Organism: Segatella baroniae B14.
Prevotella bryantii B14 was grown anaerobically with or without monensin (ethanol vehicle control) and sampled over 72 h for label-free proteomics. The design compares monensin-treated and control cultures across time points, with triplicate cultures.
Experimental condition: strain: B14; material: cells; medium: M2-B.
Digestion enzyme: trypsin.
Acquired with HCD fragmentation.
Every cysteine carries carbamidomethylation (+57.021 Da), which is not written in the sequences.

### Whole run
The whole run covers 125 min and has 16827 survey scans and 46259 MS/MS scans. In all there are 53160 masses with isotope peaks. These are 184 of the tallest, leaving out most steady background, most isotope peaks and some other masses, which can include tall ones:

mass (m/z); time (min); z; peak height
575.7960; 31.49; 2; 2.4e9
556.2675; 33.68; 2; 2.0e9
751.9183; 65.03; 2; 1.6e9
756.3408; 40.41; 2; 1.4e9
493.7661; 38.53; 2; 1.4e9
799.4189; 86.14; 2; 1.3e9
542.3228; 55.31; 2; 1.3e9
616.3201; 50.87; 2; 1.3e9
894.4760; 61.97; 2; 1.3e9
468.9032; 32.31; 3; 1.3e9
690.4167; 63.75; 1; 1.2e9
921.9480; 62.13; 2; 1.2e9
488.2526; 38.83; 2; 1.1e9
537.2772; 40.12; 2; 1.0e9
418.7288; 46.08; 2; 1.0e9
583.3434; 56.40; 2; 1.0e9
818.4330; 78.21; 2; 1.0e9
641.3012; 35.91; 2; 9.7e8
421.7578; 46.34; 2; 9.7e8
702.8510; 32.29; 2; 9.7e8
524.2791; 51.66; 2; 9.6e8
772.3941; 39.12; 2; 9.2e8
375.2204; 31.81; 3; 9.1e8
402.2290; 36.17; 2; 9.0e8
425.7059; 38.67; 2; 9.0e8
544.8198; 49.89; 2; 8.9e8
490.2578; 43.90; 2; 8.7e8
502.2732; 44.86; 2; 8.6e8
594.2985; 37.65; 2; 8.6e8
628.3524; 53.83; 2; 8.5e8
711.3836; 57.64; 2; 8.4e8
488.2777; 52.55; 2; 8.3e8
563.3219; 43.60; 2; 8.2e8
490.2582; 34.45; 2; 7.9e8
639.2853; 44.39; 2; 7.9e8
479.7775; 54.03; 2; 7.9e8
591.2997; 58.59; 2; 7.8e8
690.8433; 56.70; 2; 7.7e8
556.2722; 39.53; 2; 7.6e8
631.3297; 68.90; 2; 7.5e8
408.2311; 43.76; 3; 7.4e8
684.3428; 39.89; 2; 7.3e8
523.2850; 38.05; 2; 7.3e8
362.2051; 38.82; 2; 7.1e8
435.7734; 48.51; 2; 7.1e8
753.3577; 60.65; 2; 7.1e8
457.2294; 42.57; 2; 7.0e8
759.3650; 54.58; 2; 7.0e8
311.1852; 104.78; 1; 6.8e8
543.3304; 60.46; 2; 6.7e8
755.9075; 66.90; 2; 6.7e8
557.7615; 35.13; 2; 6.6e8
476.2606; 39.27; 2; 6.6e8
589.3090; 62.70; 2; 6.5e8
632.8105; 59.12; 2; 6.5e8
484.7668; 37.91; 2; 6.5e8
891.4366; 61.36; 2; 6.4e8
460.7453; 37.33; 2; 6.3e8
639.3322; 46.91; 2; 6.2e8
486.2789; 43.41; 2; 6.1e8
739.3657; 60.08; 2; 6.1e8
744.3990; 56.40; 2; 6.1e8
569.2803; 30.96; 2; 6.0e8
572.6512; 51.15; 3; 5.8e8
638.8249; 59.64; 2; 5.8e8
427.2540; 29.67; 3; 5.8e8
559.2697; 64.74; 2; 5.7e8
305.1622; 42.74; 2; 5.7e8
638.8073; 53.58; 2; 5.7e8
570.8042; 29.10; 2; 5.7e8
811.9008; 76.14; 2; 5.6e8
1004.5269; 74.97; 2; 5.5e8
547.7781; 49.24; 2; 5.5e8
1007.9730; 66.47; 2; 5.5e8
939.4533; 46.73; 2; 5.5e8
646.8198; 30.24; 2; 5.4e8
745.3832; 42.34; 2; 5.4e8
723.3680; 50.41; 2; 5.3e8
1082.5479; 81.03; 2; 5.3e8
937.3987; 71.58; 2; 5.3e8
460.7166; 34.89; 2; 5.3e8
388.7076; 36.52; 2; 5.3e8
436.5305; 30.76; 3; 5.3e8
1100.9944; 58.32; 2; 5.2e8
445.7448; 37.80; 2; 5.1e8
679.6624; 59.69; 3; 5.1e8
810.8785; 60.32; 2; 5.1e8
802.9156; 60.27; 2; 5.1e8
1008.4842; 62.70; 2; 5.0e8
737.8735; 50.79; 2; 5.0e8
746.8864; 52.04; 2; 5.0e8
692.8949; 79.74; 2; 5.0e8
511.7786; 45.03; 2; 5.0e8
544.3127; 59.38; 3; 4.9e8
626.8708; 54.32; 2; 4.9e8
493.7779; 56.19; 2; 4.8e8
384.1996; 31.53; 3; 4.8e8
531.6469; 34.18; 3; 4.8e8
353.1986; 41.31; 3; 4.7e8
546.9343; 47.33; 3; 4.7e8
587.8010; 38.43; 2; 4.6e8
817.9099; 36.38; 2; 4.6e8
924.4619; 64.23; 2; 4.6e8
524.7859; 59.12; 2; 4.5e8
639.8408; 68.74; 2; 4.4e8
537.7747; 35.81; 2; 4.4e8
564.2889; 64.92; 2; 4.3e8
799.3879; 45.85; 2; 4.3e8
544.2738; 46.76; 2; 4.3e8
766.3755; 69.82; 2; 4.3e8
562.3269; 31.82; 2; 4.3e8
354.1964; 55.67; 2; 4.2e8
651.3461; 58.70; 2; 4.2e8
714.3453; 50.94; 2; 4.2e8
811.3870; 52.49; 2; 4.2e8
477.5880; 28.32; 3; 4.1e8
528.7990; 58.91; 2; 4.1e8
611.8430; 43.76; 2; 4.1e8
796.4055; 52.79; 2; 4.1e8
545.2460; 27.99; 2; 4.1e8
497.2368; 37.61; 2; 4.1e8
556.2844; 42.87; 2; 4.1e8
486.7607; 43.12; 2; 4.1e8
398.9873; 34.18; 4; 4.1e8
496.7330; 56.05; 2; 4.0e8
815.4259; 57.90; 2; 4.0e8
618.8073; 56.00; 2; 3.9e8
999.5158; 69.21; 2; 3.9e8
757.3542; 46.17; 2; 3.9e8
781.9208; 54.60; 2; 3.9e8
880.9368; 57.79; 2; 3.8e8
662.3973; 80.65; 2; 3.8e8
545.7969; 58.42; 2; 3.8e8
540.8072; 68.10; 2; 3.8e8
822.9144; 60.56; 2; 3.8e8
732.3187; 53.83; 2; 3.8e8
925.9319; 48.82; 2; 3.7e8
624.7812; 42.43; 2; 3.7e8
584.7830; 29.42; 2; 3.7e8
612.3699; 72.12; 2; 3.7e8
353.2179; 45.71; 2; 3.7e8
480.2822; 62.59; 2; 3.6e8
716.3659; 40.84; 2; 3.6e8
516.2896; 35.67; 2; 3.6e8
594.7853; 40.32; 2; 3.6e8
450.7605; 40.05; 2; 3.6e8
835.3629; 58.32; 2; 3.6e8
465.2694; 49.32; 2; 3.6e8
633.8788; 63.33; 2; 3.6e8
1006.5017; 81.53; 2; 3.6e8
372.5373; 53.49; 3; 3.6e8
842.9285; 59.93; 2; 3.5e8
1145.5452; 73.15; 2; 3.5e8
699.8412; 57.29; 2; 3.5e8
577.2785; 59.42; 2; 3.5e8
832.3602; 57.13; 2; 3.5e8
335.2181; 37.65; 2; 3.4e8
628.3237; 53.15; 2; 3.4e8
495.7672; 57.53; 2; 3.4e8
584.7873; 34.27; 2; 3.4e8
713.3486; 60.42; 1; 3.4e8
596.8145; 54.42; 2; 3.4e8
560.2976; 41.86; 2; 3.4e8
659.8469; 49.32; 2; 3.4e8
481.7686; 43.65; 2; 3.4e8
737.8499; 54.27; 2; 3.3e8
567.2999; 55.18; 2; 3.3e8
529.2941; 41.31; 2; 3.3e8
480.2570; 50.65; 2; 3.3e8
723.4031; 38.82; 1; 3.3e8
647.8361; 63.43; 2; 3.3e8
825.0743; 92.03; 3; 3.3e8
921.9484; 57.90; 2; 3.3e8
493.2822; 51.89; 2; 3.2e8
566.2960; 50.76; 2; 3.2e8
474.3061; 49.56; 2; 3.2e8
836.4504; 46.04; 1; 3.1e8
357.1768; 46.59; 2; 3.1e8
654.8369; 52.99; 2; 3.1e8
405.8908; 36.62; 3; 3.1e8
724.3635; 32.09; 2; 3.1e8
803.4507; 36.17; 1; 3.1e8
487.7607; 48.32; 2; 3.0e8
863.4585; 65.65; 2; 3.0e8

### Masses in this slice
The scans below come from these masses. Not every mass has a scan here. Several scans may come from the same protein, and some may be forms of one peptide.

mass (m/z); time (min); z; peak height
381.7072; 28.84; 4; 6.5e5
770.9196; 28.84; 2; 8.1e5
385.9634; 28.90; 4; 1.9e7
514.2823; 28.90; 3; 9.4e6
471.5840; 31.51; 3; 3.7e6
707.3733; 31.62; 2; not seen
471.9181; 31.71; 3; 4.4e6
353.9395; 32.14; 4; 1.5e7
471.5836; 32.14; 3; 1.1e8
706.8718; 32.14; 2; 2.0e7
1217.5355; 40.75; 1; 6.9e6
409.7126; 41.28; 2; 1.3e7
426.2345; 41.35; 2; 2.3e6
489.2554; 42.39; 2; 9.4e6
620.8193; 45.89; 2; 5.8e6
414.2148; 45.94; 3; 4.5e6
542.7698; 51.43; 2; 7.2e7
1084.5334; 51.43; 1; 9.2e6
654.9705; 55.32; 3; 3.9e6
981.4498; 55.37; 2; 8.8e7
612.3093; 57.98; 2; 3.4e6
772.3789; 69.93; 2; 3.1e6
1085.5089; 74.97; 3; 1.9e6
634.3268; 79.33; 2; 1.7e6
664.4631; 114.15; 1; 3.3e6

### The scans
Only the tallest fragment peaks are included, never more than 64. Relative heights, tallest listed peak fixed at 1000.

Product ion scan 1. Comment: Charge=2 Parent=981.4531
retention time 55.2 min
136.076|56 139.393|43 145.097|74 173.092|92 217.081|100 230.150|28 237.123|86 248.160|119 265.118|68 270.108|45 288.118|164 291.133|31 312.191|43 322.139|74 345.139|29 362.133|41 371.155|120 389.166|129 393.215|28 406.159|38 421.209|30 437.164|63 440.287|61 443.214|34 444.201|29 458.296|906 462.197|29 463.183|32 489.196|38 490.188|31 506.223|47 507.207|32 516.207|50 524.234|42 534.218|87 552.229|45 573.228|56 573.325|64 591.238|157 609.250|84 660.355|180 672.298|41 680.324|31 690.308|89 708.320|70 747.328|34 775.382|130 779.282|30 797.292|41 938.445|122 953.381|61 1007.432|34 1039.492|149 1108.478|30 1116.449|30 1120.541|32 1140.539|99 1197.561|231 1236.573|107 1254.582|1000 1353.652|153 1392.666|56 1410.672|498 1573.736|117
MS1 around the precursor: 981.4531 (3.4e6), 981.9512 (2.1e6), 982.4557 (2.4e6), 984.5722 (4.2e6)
Plausible peptides:
* TADTYGVGGTTYDSDPLTK (firm, 99%)
Peaks accounted for:
Y immonium	136.076
a2	145.097
b2	173.092
int. DT	217.081
y2-H2O	230.150
int. TY-CO	237.123
y2	248.160
int. TY	265.118
b3-H2O	270.108
b3	288.118
int. PLT	312.191
int. TYG	322.139
b4-H2O	371.155
b4	389.166
int. TYGV	421.209
int. DTYG	437.164
y4-H2O	440.287
y4	458.296
a5	524.234
b5-H2O	534.218
b5	552.229
y5	573.325
b6-H2O	591.238
b6	609.250
y6	660.355
a7	680.324
b7-H2O	690.308
b7	708.320
b8-H2O	747.328
y7	775.382
y8	938.445
y9	1039.492
y10	1140.539
y11	1197.561
y12-H2O	1236.573
y12	1254.582
y13	1353.652
y14-H2O	1392.666
y14	1410.672
y15	1573.736

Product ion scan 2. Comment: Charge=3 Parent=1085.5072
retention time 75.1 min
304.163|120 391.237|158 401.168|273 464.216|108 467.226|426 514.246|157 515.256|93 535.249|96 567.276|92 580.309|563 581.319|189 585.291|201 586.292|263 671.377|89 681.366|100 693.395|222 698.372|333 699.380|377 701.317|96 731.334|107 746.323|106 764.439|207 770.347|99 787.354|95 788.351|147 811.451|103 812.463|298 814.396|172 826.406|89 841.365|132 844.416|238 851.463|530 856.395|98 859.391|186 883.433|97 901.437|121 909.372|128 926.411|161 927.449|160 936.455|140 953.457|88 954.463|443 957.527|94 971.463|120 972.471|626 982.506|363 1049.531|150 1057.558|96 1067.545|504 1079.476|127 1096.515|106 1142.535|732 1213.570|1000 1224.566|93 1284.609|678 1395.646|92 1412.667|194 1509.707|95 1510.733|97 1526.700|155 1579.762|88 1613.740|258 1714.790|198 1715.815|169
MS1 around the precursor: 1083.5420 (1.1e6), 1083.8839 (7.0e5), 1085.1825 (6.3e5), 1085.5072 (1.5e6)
Plausible peptides:
* AGYTAANNYGLQSNLTSNQAACMSAILYER at M+2 (firm, 98%)
Peaks accounted for:
y2	304.163
b5	464.216
y3	467.226
b6	535.249
y4	580.309
y5	693.395
y6	764.439
y7	851.463
b9-NH3	909.372
b9	926.411
y17^2	971.463
y8	982.506
b11-NH3	1079.476
b11	1096.515
y9	1142.535
y10	1213.570
b12	1224.566
y11	1284.609
y12-NH3	1395.646
y12	1412.667
y13	1526.700
y14	1613.740
y15	1714.790

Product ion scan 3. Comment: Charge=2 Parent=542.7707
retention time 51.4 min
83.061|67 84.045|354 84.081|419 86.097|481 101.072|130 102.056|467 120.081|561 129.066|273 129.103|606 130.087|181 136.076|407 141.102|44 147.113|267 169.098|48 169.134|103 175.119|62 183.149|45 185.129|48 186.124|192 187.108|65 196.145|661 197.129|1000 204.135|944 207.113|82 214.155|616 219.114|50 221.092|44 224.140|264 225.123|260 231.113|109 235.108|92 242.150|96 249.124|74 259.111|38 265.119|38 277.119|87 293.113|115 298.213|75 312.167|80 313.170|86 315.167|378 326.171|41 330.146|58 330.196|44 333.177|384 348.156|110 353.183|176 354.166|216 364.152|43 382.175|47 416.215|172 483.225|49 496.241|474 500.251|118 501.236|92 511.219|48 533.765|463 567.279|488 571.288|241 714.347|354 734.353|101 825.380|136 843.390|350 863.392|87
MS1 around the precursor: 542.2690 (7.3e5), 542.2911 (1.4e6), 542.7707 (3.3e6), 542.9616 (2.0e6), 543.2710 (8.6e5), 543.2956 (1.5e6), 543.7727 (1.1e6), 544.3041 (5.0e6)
Plausible peptides:
* QIEFAYEGK (firm, 99%)
Peaks accounted for:
E-H2O immonium	84.045
K-NH3 immonium	84.081
L/I immonium	86.097
a1	101.072
E immonium	102.056
F immonium	120.081
y1-H2O	129.103
y1-NH3	130.087
Y immonium	136.076
y1	147.113
y2-H2O	186.124
y2-NH3	187.108
y2	204.135
int. AY-CO	207.113
a2	214.155
int. FA	219.114
b2-H2O	224.140
b2-NH3	225.123
int. AY	235.108
b2	242.150
int. EF-CO	249.124
int. EF-H2O	259.111
int. YE-CO	265.119
int. EF	277.119
int. YE	293.113
y3-H2O	315.167
int. EFA-H2O	330.146
y3	333.177
int. EFA	348.156
b3-H2O	353.183
b3-NH3	354.166
int. AYE	364.152
int. FAY	382.175
y4	496.241
b4-H2O	500.251
b4-NH3	501.236
int. EFAY	511.219
prec-H2O^2	533.765
y5	567.279
b5-H2O	571.288
y6	714.347
b6-H2O	734.353
y7-H2O	825.380
y7	843.390
b7-H2O	863.392

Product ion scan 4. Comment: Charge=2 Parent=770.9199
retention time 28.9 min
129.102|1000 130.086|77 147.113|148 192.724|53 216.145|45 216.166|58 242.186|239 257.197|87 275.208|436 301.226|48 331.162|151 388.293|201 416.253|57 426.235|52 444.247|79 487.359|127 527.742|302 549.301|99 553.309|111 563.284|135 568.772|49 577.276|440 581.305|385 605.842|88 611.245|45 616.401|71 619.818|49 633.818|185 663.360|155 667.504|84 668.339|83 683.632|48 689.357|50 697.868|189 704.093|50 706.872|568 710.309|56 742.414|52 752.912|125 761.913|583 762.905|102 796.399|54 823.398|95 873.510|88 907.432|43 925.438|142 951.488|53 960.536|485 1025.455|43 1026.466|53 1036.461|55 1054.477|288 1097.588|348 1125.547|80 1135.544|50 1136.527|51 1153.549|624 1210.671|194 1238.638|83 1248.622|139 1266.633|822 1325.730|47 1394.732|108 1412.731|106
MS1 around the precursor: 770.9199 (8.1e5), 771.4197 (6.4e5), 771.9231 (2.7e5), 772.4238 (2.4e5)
Plausible peptides:
* KSDLHSQEEVLKK (firm, 99%)
Peaks accounted for:
y1-H2O	129.102
y1-NH3	130.086
y1	147.113
int. LK	242.186
y2-H2O	257.197
y2	275.208
b3	331.162
y3	388.293
a4	416.253
b4-H2O	426.235
b4	444.247
y4	487.359
b9^2	527.742
y9^2	549.301
a5	553.309
b5-H2O	563.284
b10-NH3^2	568.772
b10^2	577.276
b5	581.305
y10^2	605.842
y5	616.401
b11^2	633.818
y11^2	663.360
b6	668.339
b12-NH3^2	689.357
b12^2	697.868
y12^2	706.872
prec-H2O^2	761.913
b7	796.399
y7	873.510
b8-H2O	907.432
b8	925.438
y8	960.536
b9-H2O	1036.461
b9	1054.477
y9	1097.588
a10	1125.547
b10-H2O	1135.544
b10-NH3	1136.527
b10	1153.549
y10	1210.671
a11	1238.638
b11-H2O	1248.622
b11	1266.633
y11	1325.730
b12	1394.732
y12	1412.731

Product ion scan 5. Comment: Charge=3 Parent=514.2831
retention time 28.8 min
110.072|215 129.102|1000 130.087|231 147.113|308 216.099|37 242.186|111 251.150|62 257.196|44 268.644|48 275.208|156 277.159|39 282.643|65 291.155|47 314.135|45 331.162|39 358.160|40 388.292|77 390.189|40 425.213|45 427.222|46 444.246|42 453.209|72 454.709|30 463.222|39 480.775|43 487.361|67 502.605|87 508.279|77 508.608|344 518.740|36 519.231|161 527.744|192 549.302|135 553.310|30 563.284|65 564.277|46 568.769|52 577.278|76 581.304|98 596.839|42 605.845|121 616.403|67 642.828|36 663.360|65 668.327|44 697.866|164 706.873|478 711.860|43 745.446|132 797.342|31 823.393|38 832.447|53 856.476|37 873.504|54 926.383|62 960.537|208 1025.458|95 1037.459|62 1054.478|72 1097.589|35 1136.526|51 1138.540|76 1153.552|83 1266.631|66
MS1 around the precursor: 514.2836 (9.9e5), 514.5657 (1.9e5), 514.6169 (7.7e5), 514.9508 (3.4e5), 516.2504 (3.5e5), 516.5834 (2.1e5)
Same neutral mass as scan 4, at another charge and at about the same time. Shared peaks include scan 4's y5, y7, y8, y9, y9^2, y10^2, y11^2 and y12^2.
Plausible peptides:
* KSDLHSQEEVLKK (firm, 99%)
Peaks accounted for:
H immonium	110.072
y1-H2O	129.102
y1-NH3	130.087
y1	147.113
int. SQ	216.099
int. LK	242.186
int. LH	251.150
y2-H2O	257.196
y2	275.208
b5-NH3^2	282.643
b5^2	291.155
b3-NH3	314.135
b3	331.162
int. EEV	358.160
y3	388.292
b7-NH3^2	390.189
b4-NH3	427.222
b4	444.246
int. SDLH	453.209
b8-NH3^2	454.709
b8^2	463.222
y8^2	480.775
y4	487.361
prec-H2O^3	508.279
prec-NH3^3	508.608
b9-H2O^2	518.740
b9-NH3^2	519.231
b9^2	527.744
y9^2	549.302
a5	553.310
b5-NH3	564.277
b10-NH3^2	568.769
b10^2	577.278
b5	581.304
y10-H2O^2	596.839
y10^2	605.845
y5	616.403
y11^2	663.360
b12^2	697.866
y12^2	706.873
y6	745.446
y7-NH3	856.476
y7	873.504
y8	960.537
b9-NH3	1037.459
b9	1054.478
y9	1097.589
b10-NH3	1136.526
b10	1153.552
b11	1266.631

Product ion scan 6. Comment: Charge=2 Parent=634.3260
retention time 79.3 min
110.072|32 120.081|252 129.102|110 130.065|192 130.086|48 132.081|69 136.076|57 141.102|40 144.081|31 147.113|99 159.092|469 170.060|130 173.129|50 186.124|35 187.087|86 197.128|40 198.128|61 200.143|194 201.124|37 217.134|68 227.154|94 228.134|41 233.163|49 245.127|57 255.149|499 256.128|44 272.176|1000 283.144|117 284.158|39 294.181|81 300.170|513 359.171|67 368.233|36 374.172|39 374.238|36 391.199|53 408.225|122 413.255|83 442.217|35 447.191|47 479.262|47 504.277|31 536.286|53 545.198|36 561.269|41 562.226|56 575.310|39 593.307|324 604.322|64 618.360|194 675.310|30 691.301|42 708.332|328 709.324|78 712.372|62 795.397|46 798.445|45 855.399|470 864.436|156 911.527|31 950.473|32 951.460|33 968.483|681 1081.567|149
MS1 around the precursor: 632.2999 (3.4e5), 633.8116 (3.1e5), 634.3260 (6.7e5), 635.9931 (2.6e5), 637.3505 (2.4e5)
Plausible peptides:
* WLLFDGGANFK (firm, 99%)
Peaks accounted for:
F immonium	120.081
y1-H2O	129.102
y1-NH3	130.086
y1	147.113
W immonium	159.092
a2	272.176
y2	294.181
b2	300.170
y3-NH3	391.199
y3	408.225
b3	413.255
y4	479.262
y5	536.286
y6	593.307
y7-NH3	691.301
y7	708.332
y8	855.399
y9-H2O	950.473
y9-NH3	951.460
y9	968.483
y10	1081.567

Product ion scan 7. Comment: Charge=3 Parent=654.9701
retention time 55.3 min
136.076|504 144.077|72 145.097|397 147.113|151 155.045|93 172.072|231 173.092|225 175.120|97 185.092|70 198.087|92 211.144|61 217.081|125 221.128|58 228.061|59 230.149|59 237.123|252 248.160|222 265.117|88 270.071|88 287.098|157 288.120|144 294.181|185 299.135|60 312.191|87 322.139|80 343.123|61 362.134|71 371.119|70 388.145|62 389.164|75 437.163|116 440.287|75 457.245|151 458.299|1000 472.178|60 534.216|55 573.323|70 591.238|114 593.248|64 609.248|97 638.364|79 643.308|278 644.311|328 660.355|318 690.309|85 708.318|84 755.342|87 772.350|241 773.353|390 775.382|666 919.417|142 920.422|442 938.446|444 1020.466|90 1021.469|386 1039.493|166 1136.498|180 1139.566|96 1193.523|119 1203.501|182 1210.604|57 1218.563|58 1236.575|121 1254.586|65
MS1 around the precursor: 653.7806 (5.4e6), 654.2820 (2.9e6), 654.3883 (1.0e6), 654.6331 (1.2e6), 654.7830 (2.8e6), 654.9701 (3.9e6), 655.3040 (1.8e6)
Plausible peptides:
* TADTYGVGGTTYDSDPLTK at M+1 (firm, 99%)
Peaks accounted for:
Y immonium	136.076
a2	145.097
y1	147.113
b2	173.092
int. PL	211.144
int. DT	217.081
y2-H2O	230.149
int. TY-CO	237.123
y2	248.160
int. TY	265.117
b3	288.120
int. PLT-H2O	294.181
int. PLT	312.191
int. TYG	322.139
b4	389.164
y4-H2O	440.287
y4	458.299
b5-H2O	534.216
y5	573.323
b6-H2O	591.238
b6	609.248
y6	660.355
b7-H2O	690.309
b7	708.318
y7	775.382
y8	938.446
y9	1039.493
y12-H2O	1236.575
y12	1254.586

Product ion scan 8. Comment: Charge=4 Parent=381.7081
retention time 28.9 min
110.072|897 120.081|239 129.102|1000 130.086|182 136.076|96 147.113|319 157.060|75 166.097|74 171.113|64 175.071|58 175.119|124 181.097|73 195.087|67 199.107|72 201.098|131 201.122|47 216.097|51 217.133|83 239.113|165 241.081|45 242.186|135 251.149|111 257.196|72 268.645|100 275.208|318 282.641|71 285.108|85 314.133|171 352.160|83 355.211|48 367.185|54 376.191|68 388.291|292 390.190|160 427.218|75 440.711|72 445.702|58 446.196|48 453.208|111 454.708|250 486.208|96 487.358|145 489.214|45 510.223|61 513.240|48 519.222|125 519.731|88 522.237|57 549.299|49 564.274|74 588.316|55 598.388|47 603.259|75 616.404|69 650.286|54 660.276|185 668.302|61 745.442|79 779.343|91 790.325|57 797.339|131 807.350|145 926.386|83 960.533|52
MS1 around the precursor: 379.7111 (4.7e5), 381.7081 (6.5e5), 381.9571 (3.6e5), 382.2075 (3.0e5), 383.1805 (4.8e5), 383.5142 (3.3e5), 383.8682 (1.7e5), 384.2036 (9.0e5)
Plausible peptides: unassigned

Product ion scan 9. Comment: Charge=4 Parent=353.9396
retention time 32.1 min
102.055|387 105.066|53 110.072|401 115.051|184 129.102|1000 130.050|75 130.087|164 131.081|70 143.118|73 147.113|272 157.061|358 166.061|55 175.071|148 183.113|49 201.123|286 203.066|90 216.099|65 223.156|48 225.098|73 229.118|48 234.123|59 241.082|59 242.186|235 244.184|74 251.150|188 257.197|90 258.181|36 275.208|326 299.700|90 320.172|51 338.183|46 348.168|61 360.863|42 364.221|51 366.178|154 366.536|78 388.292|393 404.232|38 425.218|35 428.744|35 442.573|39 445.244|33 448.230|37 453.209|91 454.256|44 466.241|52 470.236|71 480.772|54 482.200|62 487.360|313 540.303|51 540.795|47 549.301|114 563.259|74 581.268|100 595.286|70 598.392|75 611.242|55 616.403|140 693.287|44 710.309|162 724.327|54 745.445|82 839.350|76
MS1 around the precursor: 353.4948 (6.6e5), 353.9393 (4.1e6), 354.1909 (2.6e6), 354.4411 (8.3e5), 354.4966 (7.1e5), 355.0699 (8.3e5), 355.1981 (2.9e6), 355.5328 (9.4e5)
Relative to scan 4, the neutral mass is about 128.10 Da lighter. Shared peaks include that scan's y1, y2, y3, y4, y5 and y9^2. Shifted by that mass: that scan's b3 to 203.066 (b2 here), b5 to 453.209 (b4 here).
Plausible peptides:
* SDLHSQEEVLKK (firm, 99%)
Peaks accounted for:
E immonium	102.055
H immonium	110.072
y1-H2O	129.102
y1-NH3	130.087
y1	147.113
a2	175.071
int. DL-CO	201.123
b2	203.066
int. SQ	216.099
int. LH-CO	223.156
int. HS	225.098
int. DL	229.118
int. LK	242.186
y4^2	244.184
int. LH	251.150
y2-H2O	257.197
y2-NH3	258.181
y2	275.208
y5-H2O^2	299.700
int. LHS-H2O	320.172
int. LHS	338.183
y6-H2O^2	364.221
int. DLH	366.178
y9^3	366.536
y3	388.292
y10^3	404.232
a4	425.218
y7-NH3^2	428.744
y11^3	442.573
b4	453.209
int. LHSQ	466.241
y8^2	480.772
int. HSQE	482.200
y4	487.360
y9^2	549.301
y5-H2O	598.392
y5	616.403
y6	745.445

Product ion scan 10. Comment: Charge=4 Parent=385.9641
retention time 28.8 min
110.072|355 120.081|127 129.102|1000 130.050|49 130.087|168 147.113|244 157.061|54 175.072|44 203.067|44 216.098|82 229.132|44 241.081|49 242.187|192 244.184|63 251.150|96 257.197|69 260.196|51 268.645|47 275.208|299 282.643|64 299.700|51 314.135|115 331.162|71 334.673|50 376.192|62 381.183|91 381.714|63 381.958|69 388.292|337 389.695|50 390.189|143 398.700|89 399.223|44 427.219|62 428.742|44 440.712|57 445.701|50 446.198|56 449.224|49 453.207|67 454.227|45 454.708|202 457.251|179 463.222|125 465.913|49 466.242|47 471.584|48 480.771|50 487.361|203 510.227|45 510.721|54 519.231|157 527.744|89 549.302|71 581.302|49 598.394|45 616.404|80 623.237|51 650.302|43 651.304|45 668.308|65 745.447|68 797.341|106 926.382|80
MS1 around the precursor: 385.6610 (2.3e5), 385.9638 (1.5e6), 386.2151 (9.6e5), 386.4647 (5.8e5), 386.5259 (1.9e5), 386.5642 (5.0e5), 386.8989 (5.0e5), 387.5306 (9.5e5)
Same neutral mass as scan 5, in a different charge state and at about the same time. The peaks in common include that scan's y1, y2, y3, y4, y5, y6, y8^2 and y9^2.
Plausible peptides:
* KSDLHSQEEVLKK (firm, 99%)
Peaks accounted for:
H immonium	110.072
y1-H2O	129.102
y1-NH3	130.087
y1	147.113
int. SD-CO	175.072
int. SD	203.067
int. SQ	216.098
int. LK	242.187
y4^2	244.184
int. LH	251.150
y2-H2O	257.197
y2	275.208
b5-NH3^2	282.643
y5-H2O^2	299.700
b3-NH3	314.135
b3	331.162
b6^2	334.673
y3	388.292
b7-H2O^2	389.695
b7-NH3^2	390.189
b7^2	398.700
b4-NH3	427.219
y7-NH3^2	428.742
int. SDLH	453.207
b8-NH3^2	454.708
b8^2	463.222
int. LHSQ	466.242
y12^3	471.584
y8^2	480.771
y4	487.361
b9-NH3^2	519.231
b9^2	527.744
y9^2	549.302
b5	581.302
y5-H2O	598.394
y5	616.404
b6-NH3	651.304
y6	745.447

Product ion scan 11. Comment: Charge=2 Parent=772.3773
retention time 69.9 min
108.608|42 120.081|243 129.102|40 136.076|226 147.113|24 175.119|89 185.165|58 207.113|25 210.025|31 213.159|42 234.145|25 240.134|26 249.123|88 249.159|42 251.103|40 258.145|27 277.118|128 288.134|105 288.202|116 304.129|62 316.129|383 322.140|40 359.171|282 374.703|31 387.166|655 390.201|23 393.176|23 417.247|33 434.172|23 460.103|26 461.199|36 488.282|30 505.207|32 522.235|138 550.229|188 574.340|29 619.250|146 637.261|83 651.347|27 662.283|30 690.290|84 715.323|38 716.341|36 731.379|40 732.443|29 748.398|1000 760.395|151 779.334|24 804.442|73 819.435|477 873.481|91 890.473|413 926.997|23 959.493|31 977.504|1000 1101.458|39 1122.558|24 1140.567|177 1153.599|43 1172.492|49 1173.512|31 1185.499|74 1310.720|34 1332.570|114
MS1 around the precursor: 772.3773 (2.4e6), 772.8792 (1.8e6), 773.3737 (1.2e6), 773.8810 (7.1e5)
Plausible peptides:
* QGFAYSAAPYAEIR (firm, 99%)
Peaks accounted for:
F immonium	120.081
Y immonium	136.076
y1	175.119
int. AAP	240.134
int. YS	251.103
y2	288.202
int. AYS-H2O	304.129
b3-NH3	316.129
int. AYS	322.140
b4-NH3	387.166
int. AYSA	393.176
y3	417.247
int. PYAE	461.199
y4	488.282
b5-NH3	550.229
b6-NH3	637.261
y5	651.347
y6-NH3	731.379
y6	748.398
b8-NH3	779.334
y7	819.435
y8	890.473
y9-H2O	959.493
y9	977.504
y10-H2O	1122.558
y10	1140.567

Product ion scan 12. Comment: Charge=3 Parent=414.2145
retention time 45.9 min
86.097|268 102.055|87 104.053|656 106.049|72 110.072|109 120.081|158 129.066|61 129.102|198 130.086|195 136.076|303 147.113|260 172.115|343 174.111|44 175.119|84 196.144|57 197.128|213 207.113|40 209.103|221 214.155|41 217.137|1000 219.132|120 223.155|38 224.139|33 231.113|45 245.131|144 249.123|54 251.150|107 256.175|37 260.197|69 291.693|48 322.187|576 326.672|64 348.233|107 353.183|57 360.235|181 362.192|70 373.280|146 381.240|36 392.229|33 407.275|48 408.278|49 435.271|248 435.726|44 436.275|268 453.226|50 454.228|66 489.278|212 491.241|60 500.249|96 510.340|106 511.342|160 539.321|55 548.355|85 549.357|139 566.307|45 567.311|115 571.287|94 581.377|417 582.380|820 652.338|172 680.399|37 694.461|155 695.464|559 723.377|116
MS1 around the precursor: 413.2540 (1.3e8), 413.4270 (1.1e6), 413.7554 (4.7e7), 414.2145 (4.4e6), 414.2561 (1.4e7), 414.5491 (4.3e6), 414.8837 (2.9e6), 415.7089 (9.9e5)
Against scan 3, this peptide measures about 156.09 Da heavier. Shifted by that mass: scan 3's y2 to 360.235 (y3 here), y3 to 489.278 (y4 here), y4 to 652.338 (y5 here), y5 to 723.377 (y6 here).
Plausible peptides:
* QIEFAYEGKR (firm, 99%)
Peaks accounted for:
L/I immonium	86.097
E immonium	102.055
F immonium	120.081
Y immonium	136.076
y1	175.119
a2	214.155
b2-H2O	224.139
y5^2	326.672
b3-H2O	353.183
y3	360.235
y6^2	362.192
y7^2	435.726
y4	489.278
y8-H2O^2	491.241
y8^2	500.249
b5-H2O	571.287
y5	652.338
y6	723.377
Probably co-isolated: MLAHLLK, charge 2, m/z 413.25; its peaks: y1 147.113, b2 245.131, y2 260.197, y3 373.280, b4 453.226, y4 510.340, b5 566.307, y5 581.377, y6 694.461

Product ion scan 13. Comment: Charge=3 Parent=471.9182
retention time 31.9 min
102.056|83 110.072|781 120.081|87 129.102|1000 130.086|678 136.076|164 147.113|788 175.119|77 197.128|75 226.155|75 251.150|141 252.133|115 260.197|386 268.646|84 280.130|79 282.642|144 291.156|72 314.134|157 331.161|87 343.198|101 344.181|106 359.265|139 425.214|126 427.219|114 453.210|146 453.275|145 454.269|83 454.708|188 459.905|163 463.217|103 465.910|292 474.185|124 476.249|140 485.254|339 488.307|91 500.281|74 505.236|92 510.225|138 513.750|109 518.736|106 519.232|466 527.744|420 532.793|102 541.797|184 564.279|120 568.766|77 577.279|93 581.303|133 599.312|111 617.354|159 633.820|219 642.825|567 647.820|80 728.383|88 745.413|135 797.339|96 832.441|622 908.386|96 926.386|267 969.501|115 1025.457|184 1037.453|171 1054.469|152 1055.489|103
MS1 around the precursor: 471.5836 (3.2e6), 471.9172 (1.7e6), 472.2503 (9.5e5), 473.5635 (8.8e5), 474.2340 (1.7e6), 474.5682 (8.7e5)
Plausible peptides:
* KSDLHSQEEVLK at M+1 (firm, 99%)
Peaks accounted for:
E immonium	102.056
H immonium	110.072
y1-H2O	129.102
y1-NH3	130.086
y1	147.113
int. LH	251.150
y2	260.197
b5-NH3^2	282.642
b5^2	291.156
b3-NH3	314.134
b3	331.161
y3	359.265
b4-NH3	427.219
int. SDLH	453.210
b8-NH3^2	454.708
prec-NH3^3	465.910
int. SQEE	474.185
y8-H2O^2	476.249
y8^2	485.254
y4	488.307
b9-H2O^2	518.736
b9-NH3^2	519.232
b9^2	527.744
y9-H2O^2	532.793
y9^2	541.797
b5-NH3	564.279
b10-NH3^2	568.766
b10^2	577.279
b5	581.303
y10^2	599.312
y5	617.354
b11^2	633.820
y11^2	642.825
y6-NH3	728.383
y6	745.413
y7	832.441
y8	969.501
b9-NH3	1037.453

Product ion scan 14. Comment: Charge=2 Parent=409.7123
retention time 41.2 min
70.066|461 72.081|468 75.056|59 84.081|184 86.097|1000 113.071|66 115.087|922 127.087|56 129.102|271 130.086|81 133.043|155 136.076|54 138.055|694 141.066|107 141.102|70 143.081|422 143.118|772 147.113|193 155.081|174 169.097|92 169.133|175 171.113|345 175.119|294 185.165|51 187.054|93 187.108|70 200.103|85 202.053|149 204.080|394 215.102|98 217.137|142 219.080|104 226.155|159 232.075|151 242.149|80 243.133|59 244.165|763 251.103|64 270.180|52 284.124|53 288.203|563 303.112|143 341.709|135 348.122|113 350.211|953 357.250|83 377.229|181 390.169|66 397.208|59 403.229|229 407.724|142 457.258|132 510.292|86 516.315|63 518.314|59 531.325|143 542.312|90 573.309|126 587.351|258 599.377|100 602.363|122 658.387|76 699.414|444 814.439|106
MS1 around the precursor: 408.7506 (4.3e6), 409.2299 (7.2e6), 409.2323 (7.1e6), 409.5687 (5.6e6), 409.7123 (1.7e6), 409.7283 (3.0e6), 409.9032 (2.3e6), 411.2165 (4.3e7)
Plausible peptides:
* CAAIDLR (firm, 99%)
Peaks accounted for:
L/I immonium	86.097
a1	133.043
y1	175.119
a2	204.080
b2	232.075
y2	288.203
b3	303.112
y3	403.229
y4	516.315
y5	587.351
y6	658.387
Probably co-isolated: AAGIVDPAKVER, charge 3, m/z 409.23; its peaks: b2 143.081, b3 200.103, y4 531.325, y5 602.363, y6 699.414, y7 814.439

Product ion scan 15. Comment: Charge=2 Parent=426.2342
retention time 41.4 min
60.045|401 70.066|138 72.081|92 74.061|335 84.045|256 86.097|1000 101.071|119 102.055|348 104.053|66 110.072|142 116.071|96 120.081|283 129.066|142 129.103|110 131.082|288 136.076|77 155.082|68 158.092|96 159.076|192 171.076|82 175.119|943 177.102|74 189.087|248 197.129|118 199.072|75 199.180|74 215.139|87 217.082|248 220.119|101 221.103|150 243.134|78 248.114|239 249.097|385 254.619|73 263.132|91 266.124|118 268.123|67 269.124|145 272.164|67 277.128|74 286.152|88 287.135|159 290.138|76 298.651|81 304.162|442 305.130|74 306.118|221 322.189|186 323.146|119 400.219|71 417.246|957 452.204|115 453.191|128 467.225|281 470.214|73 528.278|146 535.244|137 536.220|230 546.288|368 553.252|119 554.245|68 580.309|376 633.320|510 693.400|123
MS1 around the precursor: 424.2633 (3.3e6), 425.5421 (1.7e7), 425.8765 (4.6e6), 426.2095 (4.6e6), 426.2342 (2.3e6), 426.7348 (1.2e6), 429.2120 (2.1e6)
Plausible peptides:
* SAILYER (good, 95%)
Peaks accounted for:
a1	60.045
E-H2O immonium	84.045
L/I immonium	86.097
E immonium	102.055
a2	131.082
Y immonium	136.076
y1-NH3	158.092
b2	159.076
y1	175.119
b3	272.164
y2-H2O	286.152
y2-NH3	287.135
y2	304.162
y3	467.225
y4	580.309
y5	693.400

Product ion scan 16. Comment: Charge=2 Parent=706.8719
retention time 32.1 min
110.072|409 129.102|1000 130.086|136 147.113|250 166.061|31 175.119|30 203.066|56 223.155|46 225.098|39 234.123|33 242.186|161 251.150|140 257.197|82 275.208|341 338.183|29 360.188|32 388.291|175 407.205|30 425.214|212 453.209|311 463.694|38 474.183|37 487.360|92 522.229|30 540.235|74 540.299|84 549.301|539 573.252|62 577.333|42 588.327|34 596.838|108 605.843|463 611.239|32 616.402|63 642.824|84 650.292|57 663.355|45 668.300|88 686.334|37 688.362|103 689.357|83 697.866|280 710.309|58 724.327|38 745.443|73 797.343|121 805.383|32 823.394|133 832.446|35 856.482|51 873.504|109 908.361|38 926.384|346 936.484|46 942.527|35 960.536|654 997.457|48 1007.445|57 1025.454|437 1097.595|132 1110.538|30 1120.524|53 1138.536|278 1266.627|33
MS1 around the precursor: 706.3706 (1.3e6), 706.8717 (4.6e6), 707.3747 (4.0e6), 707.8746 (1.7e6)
The same neutral mass as scan 9, at another charge and at about the same time. The peaks in common include that scan's b4, y1, y2, y3, y4, y5, y6 and y9^2.
Plausible peptides:
* SDLHSQEEVLKK (firm, 99%)
Peaks accounted for:
H immonium	110.072
y1-H2O	129.102
y1-NH3	130.086
y1	147.113
b2	203.066
int. LH-CO	223.155
int. HS	225.098
int. LK	242.186
int. LH	251.150
y2-H2O	257.197
y2	275.208
int. LHS	338.183
y3	388.291
a4	425.214
b4	453.209
b8^2	463.694
int. SQEE	474.183
y4	487.360
b5-H2O	522.229
b5	540.235
y9-H2O^2	540.299
y9^2	549.301
y10-H2O^2	596.838
y10^2	605.843
y5	616.402
b6-H2O	650.292
y11^2	663.355
b6	668.300
prec-H2O^2	697.866
y6	745.443
b7	797.343
y7-NH3	856.482
y7	873.504
b8	926.384
y8-H2O	942.527
y8	960.536
a9	997.457
b9-H2O	1007.445
b9	1025.454
y9	1097.595
a10	1110.538
b10-H2O	1120.524
b10	1138.536
b11	1266.627

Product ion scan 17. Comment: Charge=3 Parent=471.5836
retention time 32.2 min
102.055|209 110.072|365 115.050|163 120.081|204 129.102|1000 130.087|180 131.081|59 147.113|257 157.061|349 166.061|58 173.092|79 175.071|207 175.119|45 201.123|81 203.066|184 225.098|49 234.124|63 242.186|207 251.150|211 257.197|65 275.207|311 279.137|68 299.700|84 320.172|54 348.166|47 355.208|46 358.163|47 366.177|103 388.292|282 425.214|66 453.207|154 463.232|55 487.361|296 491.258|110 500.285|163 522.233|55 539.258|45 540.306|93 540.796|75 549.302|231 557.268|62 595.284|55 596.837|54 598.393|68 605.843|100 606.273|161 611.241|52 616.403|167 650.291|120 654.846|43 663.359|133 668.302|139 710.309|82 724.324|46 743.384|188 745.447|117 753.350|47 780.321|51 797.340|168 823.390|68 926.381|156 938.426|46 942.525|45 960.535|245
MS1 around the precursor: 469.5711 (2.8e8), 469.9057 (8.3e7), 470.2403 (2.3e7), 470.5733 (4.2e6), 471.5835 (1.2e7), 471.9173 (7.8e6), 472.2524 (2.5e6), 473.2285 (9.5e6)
The same neutral mass as scan 16, at another charge and at about the same time. Recurring here: that scan's y3, y4, y5, y6, y8, y9^2, y10^2 and y11^2.
Plausible peptides:
* SDLHSQEEVLKK (firm, 99%)
Peaks accounted for:
E immonium	102.055
H immonium	110.072
y1-H2O	129.102
y1-NH3	130.087
y1	147.113
a2	175.071
b2	203.066
int. HS	225.098
int. LK	242.186
int. LH	251.150
y2-H2O	257.197
y2	275.207
y5-H2O^2	299.700
int. EEV	358.163
int. DLH	366.177
y3	388.292
a4	425.214
b4	453.207
y4	487.361
b5-H2O	522.233
y9^2	549.302
y10-H2O^2	596.837
y5-H2O	598.393
y10^2	605.843
y5	616.403
b6-H2O	650.291
y11-NH3^2	654.846
y11^2	663.359
b6	668.302
y6	745.447
b7-NH3	780.321
b7	797.340
b8	926.381
y8-H2O	942.525
y8	960.535

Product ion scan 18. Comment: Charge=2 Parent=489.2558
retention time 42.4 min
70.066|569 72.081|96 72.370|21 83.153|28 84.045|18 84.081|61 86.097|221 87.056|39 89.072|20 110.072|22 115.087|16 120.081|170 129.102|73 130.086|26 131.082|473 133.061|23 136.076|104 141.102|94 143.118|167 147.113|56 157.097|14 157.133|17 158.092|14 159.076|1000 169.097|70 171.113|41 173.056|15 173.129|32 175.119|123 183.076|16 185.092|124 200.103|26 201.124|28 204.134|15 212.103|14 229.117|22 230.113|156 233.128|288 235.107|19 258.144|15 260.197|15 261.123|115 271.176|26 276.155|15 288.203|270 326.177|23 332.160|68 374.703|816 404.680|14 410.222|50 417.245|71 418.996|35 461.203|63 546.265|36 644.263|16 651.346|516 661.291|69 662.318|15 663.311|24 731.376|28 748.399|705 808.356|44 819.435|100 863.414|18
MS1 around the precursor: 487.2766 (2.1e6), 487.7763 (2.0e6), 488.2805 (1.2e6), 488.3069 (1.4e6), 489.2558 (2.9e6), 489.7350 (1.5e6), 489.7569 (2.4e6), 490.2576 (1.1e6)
Relative to scan 11, this peptide measures about 566.24 Da lighter. Shared peaks include that scan's y1, y2, y3, y5, y6 and y7.
Plausible peptides:
* SAAPYAEIR (firm, 99%)
Peaks accounted for:
P immonium	70.066
E-H2O immonium	84.045
L/I immonium	86.097
a2	131.082
Y immonium	136.076
int. AP-CO	141.102
y1-NH3	158.092
b2	159.076
int. AP	169.097
y1	175.119
b3-H2O	212.103
b3	230.113
int. PY-CO	233.128
int. YA	235.107
int. PY	261.123
y2-NH3	271.176
y2	288.203
y5^2	326.177
int. APY	332.160
y6^2	374.703
y7^2	410.222
y3	417.245
int. PYAE	461.203
y5	651.346
y6-NH3	731.376
y6	748.399
y7	819.435

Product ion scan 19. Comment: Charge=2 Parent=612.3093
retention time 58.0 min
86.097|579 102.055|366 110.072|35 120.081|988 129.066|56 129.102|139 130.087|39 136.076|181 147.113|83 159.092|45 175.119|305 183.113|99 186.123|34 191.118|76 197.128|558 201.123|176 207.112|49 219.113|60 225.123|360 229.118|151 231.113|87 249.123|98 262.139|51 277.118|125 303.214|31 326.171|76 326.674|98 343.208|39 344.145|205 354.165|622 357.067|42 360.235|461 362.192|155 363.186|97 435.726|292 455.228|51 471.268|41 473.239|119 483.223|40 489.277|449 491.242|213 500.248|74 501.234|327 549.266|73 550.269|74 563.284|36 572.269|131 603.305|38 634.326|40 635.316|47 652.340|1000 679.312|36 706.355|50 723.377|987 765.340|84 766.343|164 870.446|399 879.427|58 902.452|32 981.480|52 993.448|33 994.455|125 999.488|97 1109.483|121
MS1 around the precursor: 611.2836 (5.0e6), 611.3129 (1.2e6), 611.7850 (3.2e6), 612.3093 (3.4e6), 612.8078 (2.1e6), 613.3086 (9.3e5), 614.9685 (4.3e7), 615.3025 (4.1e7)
Compared with scan 12, this peptide measures about 17.02 Da lighter. Shared peaks include that scan's y3, y4, y5, y5^2, y6, y6^2, y7^2 and y8^2.
Plausible peptides:
* [Gln->pyro-Glu]-QIEFAYEGKR (good, 90%)
Peaks accounted for:
L/I immonium	86.097
E immonium	102.055
F immonium	120.081
Y immonium	136.076
y1	175.119
int. GK	186.123
int. FA-CO	191.118
a2	197.128
b2-H2O	207.112
int. FA	219.113
b2	225.123
int. EF-CO	249.123
int. EF	277.118
y2	303.214
a3	326.171
y5^2	326.674
y3-NH3	343.208
b3	354.165
y3	360.235
y6^2	362.192
y7^2	435.726
y4-H2O	471.268
a4	473.239
b4-H2O	483.223
y4	489.277
y8-H2O^2	491.242
y8^2	500.248
b4	501.234
b5	572.269
prec-H2O^2	603.305
y5-H2O	634.326
y5-NH3	635.316
y5	652.340
y6-NH3	706.355
y6	723.377
y7	870.446
y8-H2O	981.480
y8	999.488
Probably co-isolated: LDDLSEWTDK, charge 2, m/z 611.29; its peaks: y1 147.113, b2 229.118, y2 262.139, b3 344.145, y3 363.186, y4 549.266, y6 765.340, y8 993.448

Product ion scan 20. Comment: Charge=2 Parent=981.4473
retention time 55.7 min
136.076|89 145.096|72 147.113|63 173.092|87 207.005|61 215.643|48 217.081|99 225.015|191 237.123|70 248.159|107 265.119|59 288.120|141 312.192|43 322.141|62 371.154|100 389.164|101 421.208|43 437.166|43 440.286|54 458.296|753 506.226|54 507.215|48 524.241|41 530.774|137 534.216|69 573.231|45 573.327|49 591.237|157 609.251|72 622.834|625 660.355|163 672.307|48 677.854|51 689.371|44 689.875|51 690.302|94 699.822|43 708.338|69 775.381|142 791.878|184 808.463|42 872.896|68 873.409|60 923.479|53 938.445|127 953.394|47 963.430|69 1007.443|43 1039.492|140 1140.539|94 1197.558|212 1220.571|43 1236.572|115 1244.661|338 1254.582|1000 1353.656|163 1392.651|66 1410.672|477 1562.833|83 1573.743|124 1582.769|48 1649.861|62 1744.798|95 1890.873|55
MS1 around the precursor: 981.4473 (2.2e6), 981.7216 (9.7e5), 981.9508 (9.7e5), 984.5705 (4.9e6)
The same precursor as scan 1 and at about the same time. Recurring here: scan 1's y8, y9, y10, y11, y12, y13, y14 and y15.
Plausible peptides:
* TADTYGVGGTTYDSDPLTK (firm, 99%)
Peaks accounted for:
Y immonium	136.076
a2	145.096
y1	147.113
b2	173.092
int. DT	217.081
int. TY-CO	237.123
y2	248.159
int. TY	265.119
b3	288.120
int. PLT	312.192
int. TYG	322.141
b4-H2O	371.154
b4	389.164
int. TYGV	421.208
int. DTYG	437.166
y4-H2O	440.286
y4	458.296
b5-H2O	534.216
y5	573.327
b6-H2O	591.237
b6	609.251
y6	660.355
b7-H2O	690.302
y7	775.381
y8	938.445
y9	1039.492
y10	1140.539
y11	1197.558
y12-H2O	1236.572
y12	1254.582
y13	1353.656
y14-H2O	1392.651
y14	1410.672
y15	1573.743

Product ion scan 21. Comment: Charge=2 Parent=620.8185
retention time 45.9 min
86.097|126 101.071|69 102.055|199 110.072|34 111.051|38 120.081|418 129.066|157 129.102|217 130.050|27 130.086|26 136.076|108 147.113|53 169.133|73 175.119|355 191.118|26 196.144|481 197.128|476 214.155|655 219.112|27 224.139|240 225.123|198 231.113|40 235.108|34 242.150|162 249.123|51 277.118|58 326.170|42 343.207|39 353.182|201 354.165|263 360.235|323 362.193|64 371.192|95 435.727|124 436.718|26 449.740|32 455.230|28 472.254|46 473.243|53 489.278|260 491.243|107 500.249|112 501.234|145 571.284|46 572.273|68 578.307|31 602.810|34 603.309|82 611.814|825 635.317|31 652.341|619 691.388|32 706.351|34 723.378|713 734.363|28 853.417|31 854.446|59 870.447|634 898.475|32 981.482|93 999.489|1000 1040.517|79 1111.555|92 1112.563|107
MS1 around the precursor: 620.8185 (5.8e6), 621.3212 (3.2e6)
The same neutral mass as scan 12, in a different charge state and at about the same time. Recurring here: scan 12's y1, y3, y4, y5, y6, y6^2, y7^2 and y8^2.
Plausible peptides:
* QIEFAYEGKR (firm, 99%)
Peaks accounted for:
L/I immonium	86.097
a1	101.071
E immonium	102.055
F immonium	120.081
Y immonium	136.076
y1	175.119
int. FA-CO	191.118
a2	214.155
int. FA	219.112
b2-H2O	224.139
b2-NH3	225.123
int. AY	235.108
b2	242.150
int. EF-CO	249.123
int. EF	277.118
y3-NH3	343.207
b3-H2O	353.182
b3-NH3	354.165
y3	360.235
y6^2	362.193
b3	371.192
y7^2	435.727
y4-NH3	472.254
y4	489.278
y8-H2O^2	491.243
y8^2	500.249
b4-NH3	501.234
b5-H2O	571.284
b5-NH3	572.273
prec-H2O^2	611.814
y5-NH3	635.317
y5	652.341
y6-NH3	706.351
y6	723.378
y7-NH3	853.417
y7	870.447
y8-H2O	981.482
y8	999.489
y9	1112.563

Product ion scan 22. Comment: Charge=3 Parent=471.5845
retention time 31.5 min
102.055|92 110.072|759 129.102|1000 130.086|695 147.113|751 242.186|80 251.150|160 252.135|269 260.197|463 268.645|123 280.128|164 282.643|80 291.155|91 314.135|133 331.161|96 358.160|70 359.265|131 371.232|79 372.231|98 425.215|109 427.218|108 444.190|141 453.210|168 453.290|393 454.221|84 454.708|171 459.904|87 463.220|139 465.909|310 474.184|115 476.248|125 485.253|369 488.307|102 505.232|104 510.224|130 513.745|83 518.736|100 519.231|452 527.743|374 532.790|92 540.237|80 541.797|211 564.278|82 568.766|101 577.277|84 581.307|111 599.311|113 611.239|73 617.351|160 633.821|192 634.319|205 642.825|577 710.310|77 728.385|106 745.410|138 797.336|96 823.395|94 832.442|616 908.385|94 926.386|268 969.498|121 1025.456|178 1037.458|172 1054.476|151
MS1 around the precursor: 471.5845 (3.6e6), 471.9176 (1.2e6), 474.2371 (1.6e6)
Relative to scan 4, this peptide measures about 128.09 Da lighter. Recurring here: scan 4's b3, b5, b9, b9^2, b10^2, b11^2 and y1. Moved by the same mass: that scan's y3 to 260.197 (y2 here), y4 to 359.265 (y3 here), y5 to 488.307 (y4 here), y7 to 745.410 (y6 here), y8 to 832.442 (y7 here).
Plausible peptides:
* KSDLHSQEEVLK (firm, 99%)
Peaks accounted for:
E immonium	102.055
H immonium	110.072
y1-H2O	129.102
y1-NH3	130.086
y1	147.113
y2-H2O	242.186
int. LH	251.150
y2	260.197
b5-NH3^2	282.643
b5^2	291.155
b3-NH3	314.135
b3	331.161
int. EEV	358.160
y3	359.265
b4-NH3	427.218
int. SDLH	453.210
b8-H2O^2	454.221
b8-NH3^2	454.708
b8^2	463.220
prec-NH3^3	465.909
int. SQEE	474.184
y8-H2O^2	476.248
y8^2	485.253
y4	488.307
b9-H2O^2	518.736
b9-NH3^2	519.231
b9^2	527.743
y9-H2O^2	532.790
y9^2	541.797
b5-NH3	564.278
b10-NH3^2	568.766
b10^2	577.277
b5	581.307
y10^2	599.311
y5	617.351
b11^2	633.821
b11^2 13C	634.319
y11^2	642.825
y6-NH3	728.385
y6	745.410
y7	832.442
y8	969.498
b9-NH3	1037.458
b9	1054.476

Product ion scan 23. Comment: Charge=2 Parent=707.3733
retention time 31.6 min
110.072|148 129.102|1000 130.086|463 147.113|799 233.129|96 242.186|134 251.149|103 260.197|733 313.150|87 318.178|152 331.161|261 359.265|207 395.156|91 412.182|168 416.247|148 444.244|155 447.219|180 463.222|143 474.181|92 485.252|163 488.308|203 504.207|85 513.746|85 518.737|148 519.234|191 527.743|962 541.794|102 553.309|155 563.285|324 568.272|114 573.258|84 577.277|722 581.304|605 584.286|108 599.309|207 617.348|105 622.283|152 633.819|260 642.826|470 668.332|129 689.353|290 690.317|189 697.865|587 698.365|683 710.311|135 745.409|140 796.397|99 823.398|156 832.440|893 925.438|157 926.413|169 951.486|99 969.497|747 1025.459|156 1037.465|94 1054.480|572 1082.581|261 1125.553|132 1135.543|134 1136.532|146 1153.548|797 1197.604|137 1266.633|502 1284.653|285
Plausible peptides:
* KSDLHSQEEVLK at M+1 (firm, 99%)
Peaks accounted for:
H immonium	110.072
y1-H2O	129.102
y1-NH3	130.086
y1	147.113
y2-H2O	242.186
int. LH	251.149
y2	260.197
b3-H2O	313.150
b3	331.161
y3	359.265
a4	416.247
b4	444.244
b8^2	463.222
int. SQEE	474.181
y8^2	485.252
y4	488.308
b9-H2O^2	518.737
b9-NH3^2	519.234
b9^2	527.743
y9^2	541.794
a5	553.309
b10-H2O^2	568.272
b10^2	577.277
b5	581.304
y10^2	599.309
y5	617.348
b11^2	633.819
y11^2	642.826
b6	668.332
prec-H2O^2	697.865
prec-NH3^2	698.365
y6	745.409
b7	796.397
y7	832.440
b8	925.438
y8-H2O	951.486
y8	969.497
b9	1054.480
y9	1082.581
a10	1125.553
b10-H2O	1135.543
b10	1153.548
y10	1197.604
b11	1266.633
y11	1284.653

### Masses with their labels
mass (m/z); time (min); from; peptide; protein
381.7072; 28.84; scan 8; not assigned; -
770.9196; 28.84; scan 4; KSDLHSQEEVLKK; RagB/SusD domain protein (D8DW12)
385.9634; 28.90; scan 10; KSDLHSQEEVLKK; RagB/SusD domain protein (D8DW12)
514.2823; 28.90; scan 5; KSDLHSQEEVLKK; RagB/SusD domain protein (D8DW12)
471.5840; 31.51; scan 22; KSDLHSQEEVLK; RagB/SusD domain protein (D8DW12)
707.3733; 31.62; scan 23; KSDLHSQEEVLK at M+1; RagB/SusD domain protein (D8DW12)
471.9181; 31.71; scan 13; KSDLHSQEEVLK at M+1; RagB/SusD domain protein (D8DW12)
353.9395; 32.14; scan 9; SDLHSQEEVLKK; RagB/SusD domain protein (D8DW12)
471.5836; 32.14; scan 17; SDLHSQEEVLKK; RagB/SusD domain protein (D8DW12)
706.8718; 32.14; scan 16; SDLHSQEEVLKK; RagB/SusD domain protein (D8DW12)
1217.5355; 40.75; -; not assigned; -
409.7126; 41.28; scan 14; CAAIDLR; RagB/SusD domain protein (D8DW12)
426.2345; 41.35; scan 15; SAILYER; RagB/SusD domain protein (D8DW12)
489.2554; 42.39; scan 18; SAAPYAEIR; RagB/SusD domain protein (D8DW12)
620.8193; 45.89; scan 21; QIEFAYEGKR; RagB/SusD domain protein (D8DW12)
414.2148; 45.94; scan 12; QIEFAYEGKR; RagB/SusD domain protein (D8DW12)
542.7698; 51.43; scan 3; QIEFAYEGK; RagB/SusD domain protein (D8DW12)
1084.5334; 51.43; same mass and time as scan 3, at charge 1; QIEFAYEGK; RagB/SusD domain protein (D8DW12)
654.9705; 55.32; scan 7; TADTYGVGGTTYDSDPLTK at M+1; RagB/SusD domain protein (D8DW12)
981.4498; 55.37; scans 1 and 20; TADTYGVGGTTYDSDPLTK; RagB/SusD domain protein (D8DW12)
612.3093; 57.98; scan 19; [Gln->pyro-Glu]-QIEFAYEGKR; RagB/SusD domain protein (D8DW12)
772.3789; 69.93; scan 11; QGFAYSAAPYAEIR; RagB/SusD domain protein (D8DW12)
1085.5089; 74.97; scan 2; AGYTAANNYGLQSNLTSNQAACMSAILYER at M+2; RagB/SusD domain protein (D8DW12)
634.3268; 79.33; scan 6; WLLFDGGANFK; RagB/SusD domain protein (D8DW12)
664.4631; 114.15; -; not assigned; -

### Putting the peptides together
- Scans 1, 2, 3, 4, 5, 6, 7, 9, 10, 11, 12, 13, 14, 15, 16, 17, 18, 19, 20, 21, 22 and 23: 12 peptides of RagB/SusD domain protein (PBR_1733, D8DW12, Segatella baroniae). These scans cover residues 463-476, 508-547, 554-564, 603-621 and 627-646 of its 715 residues.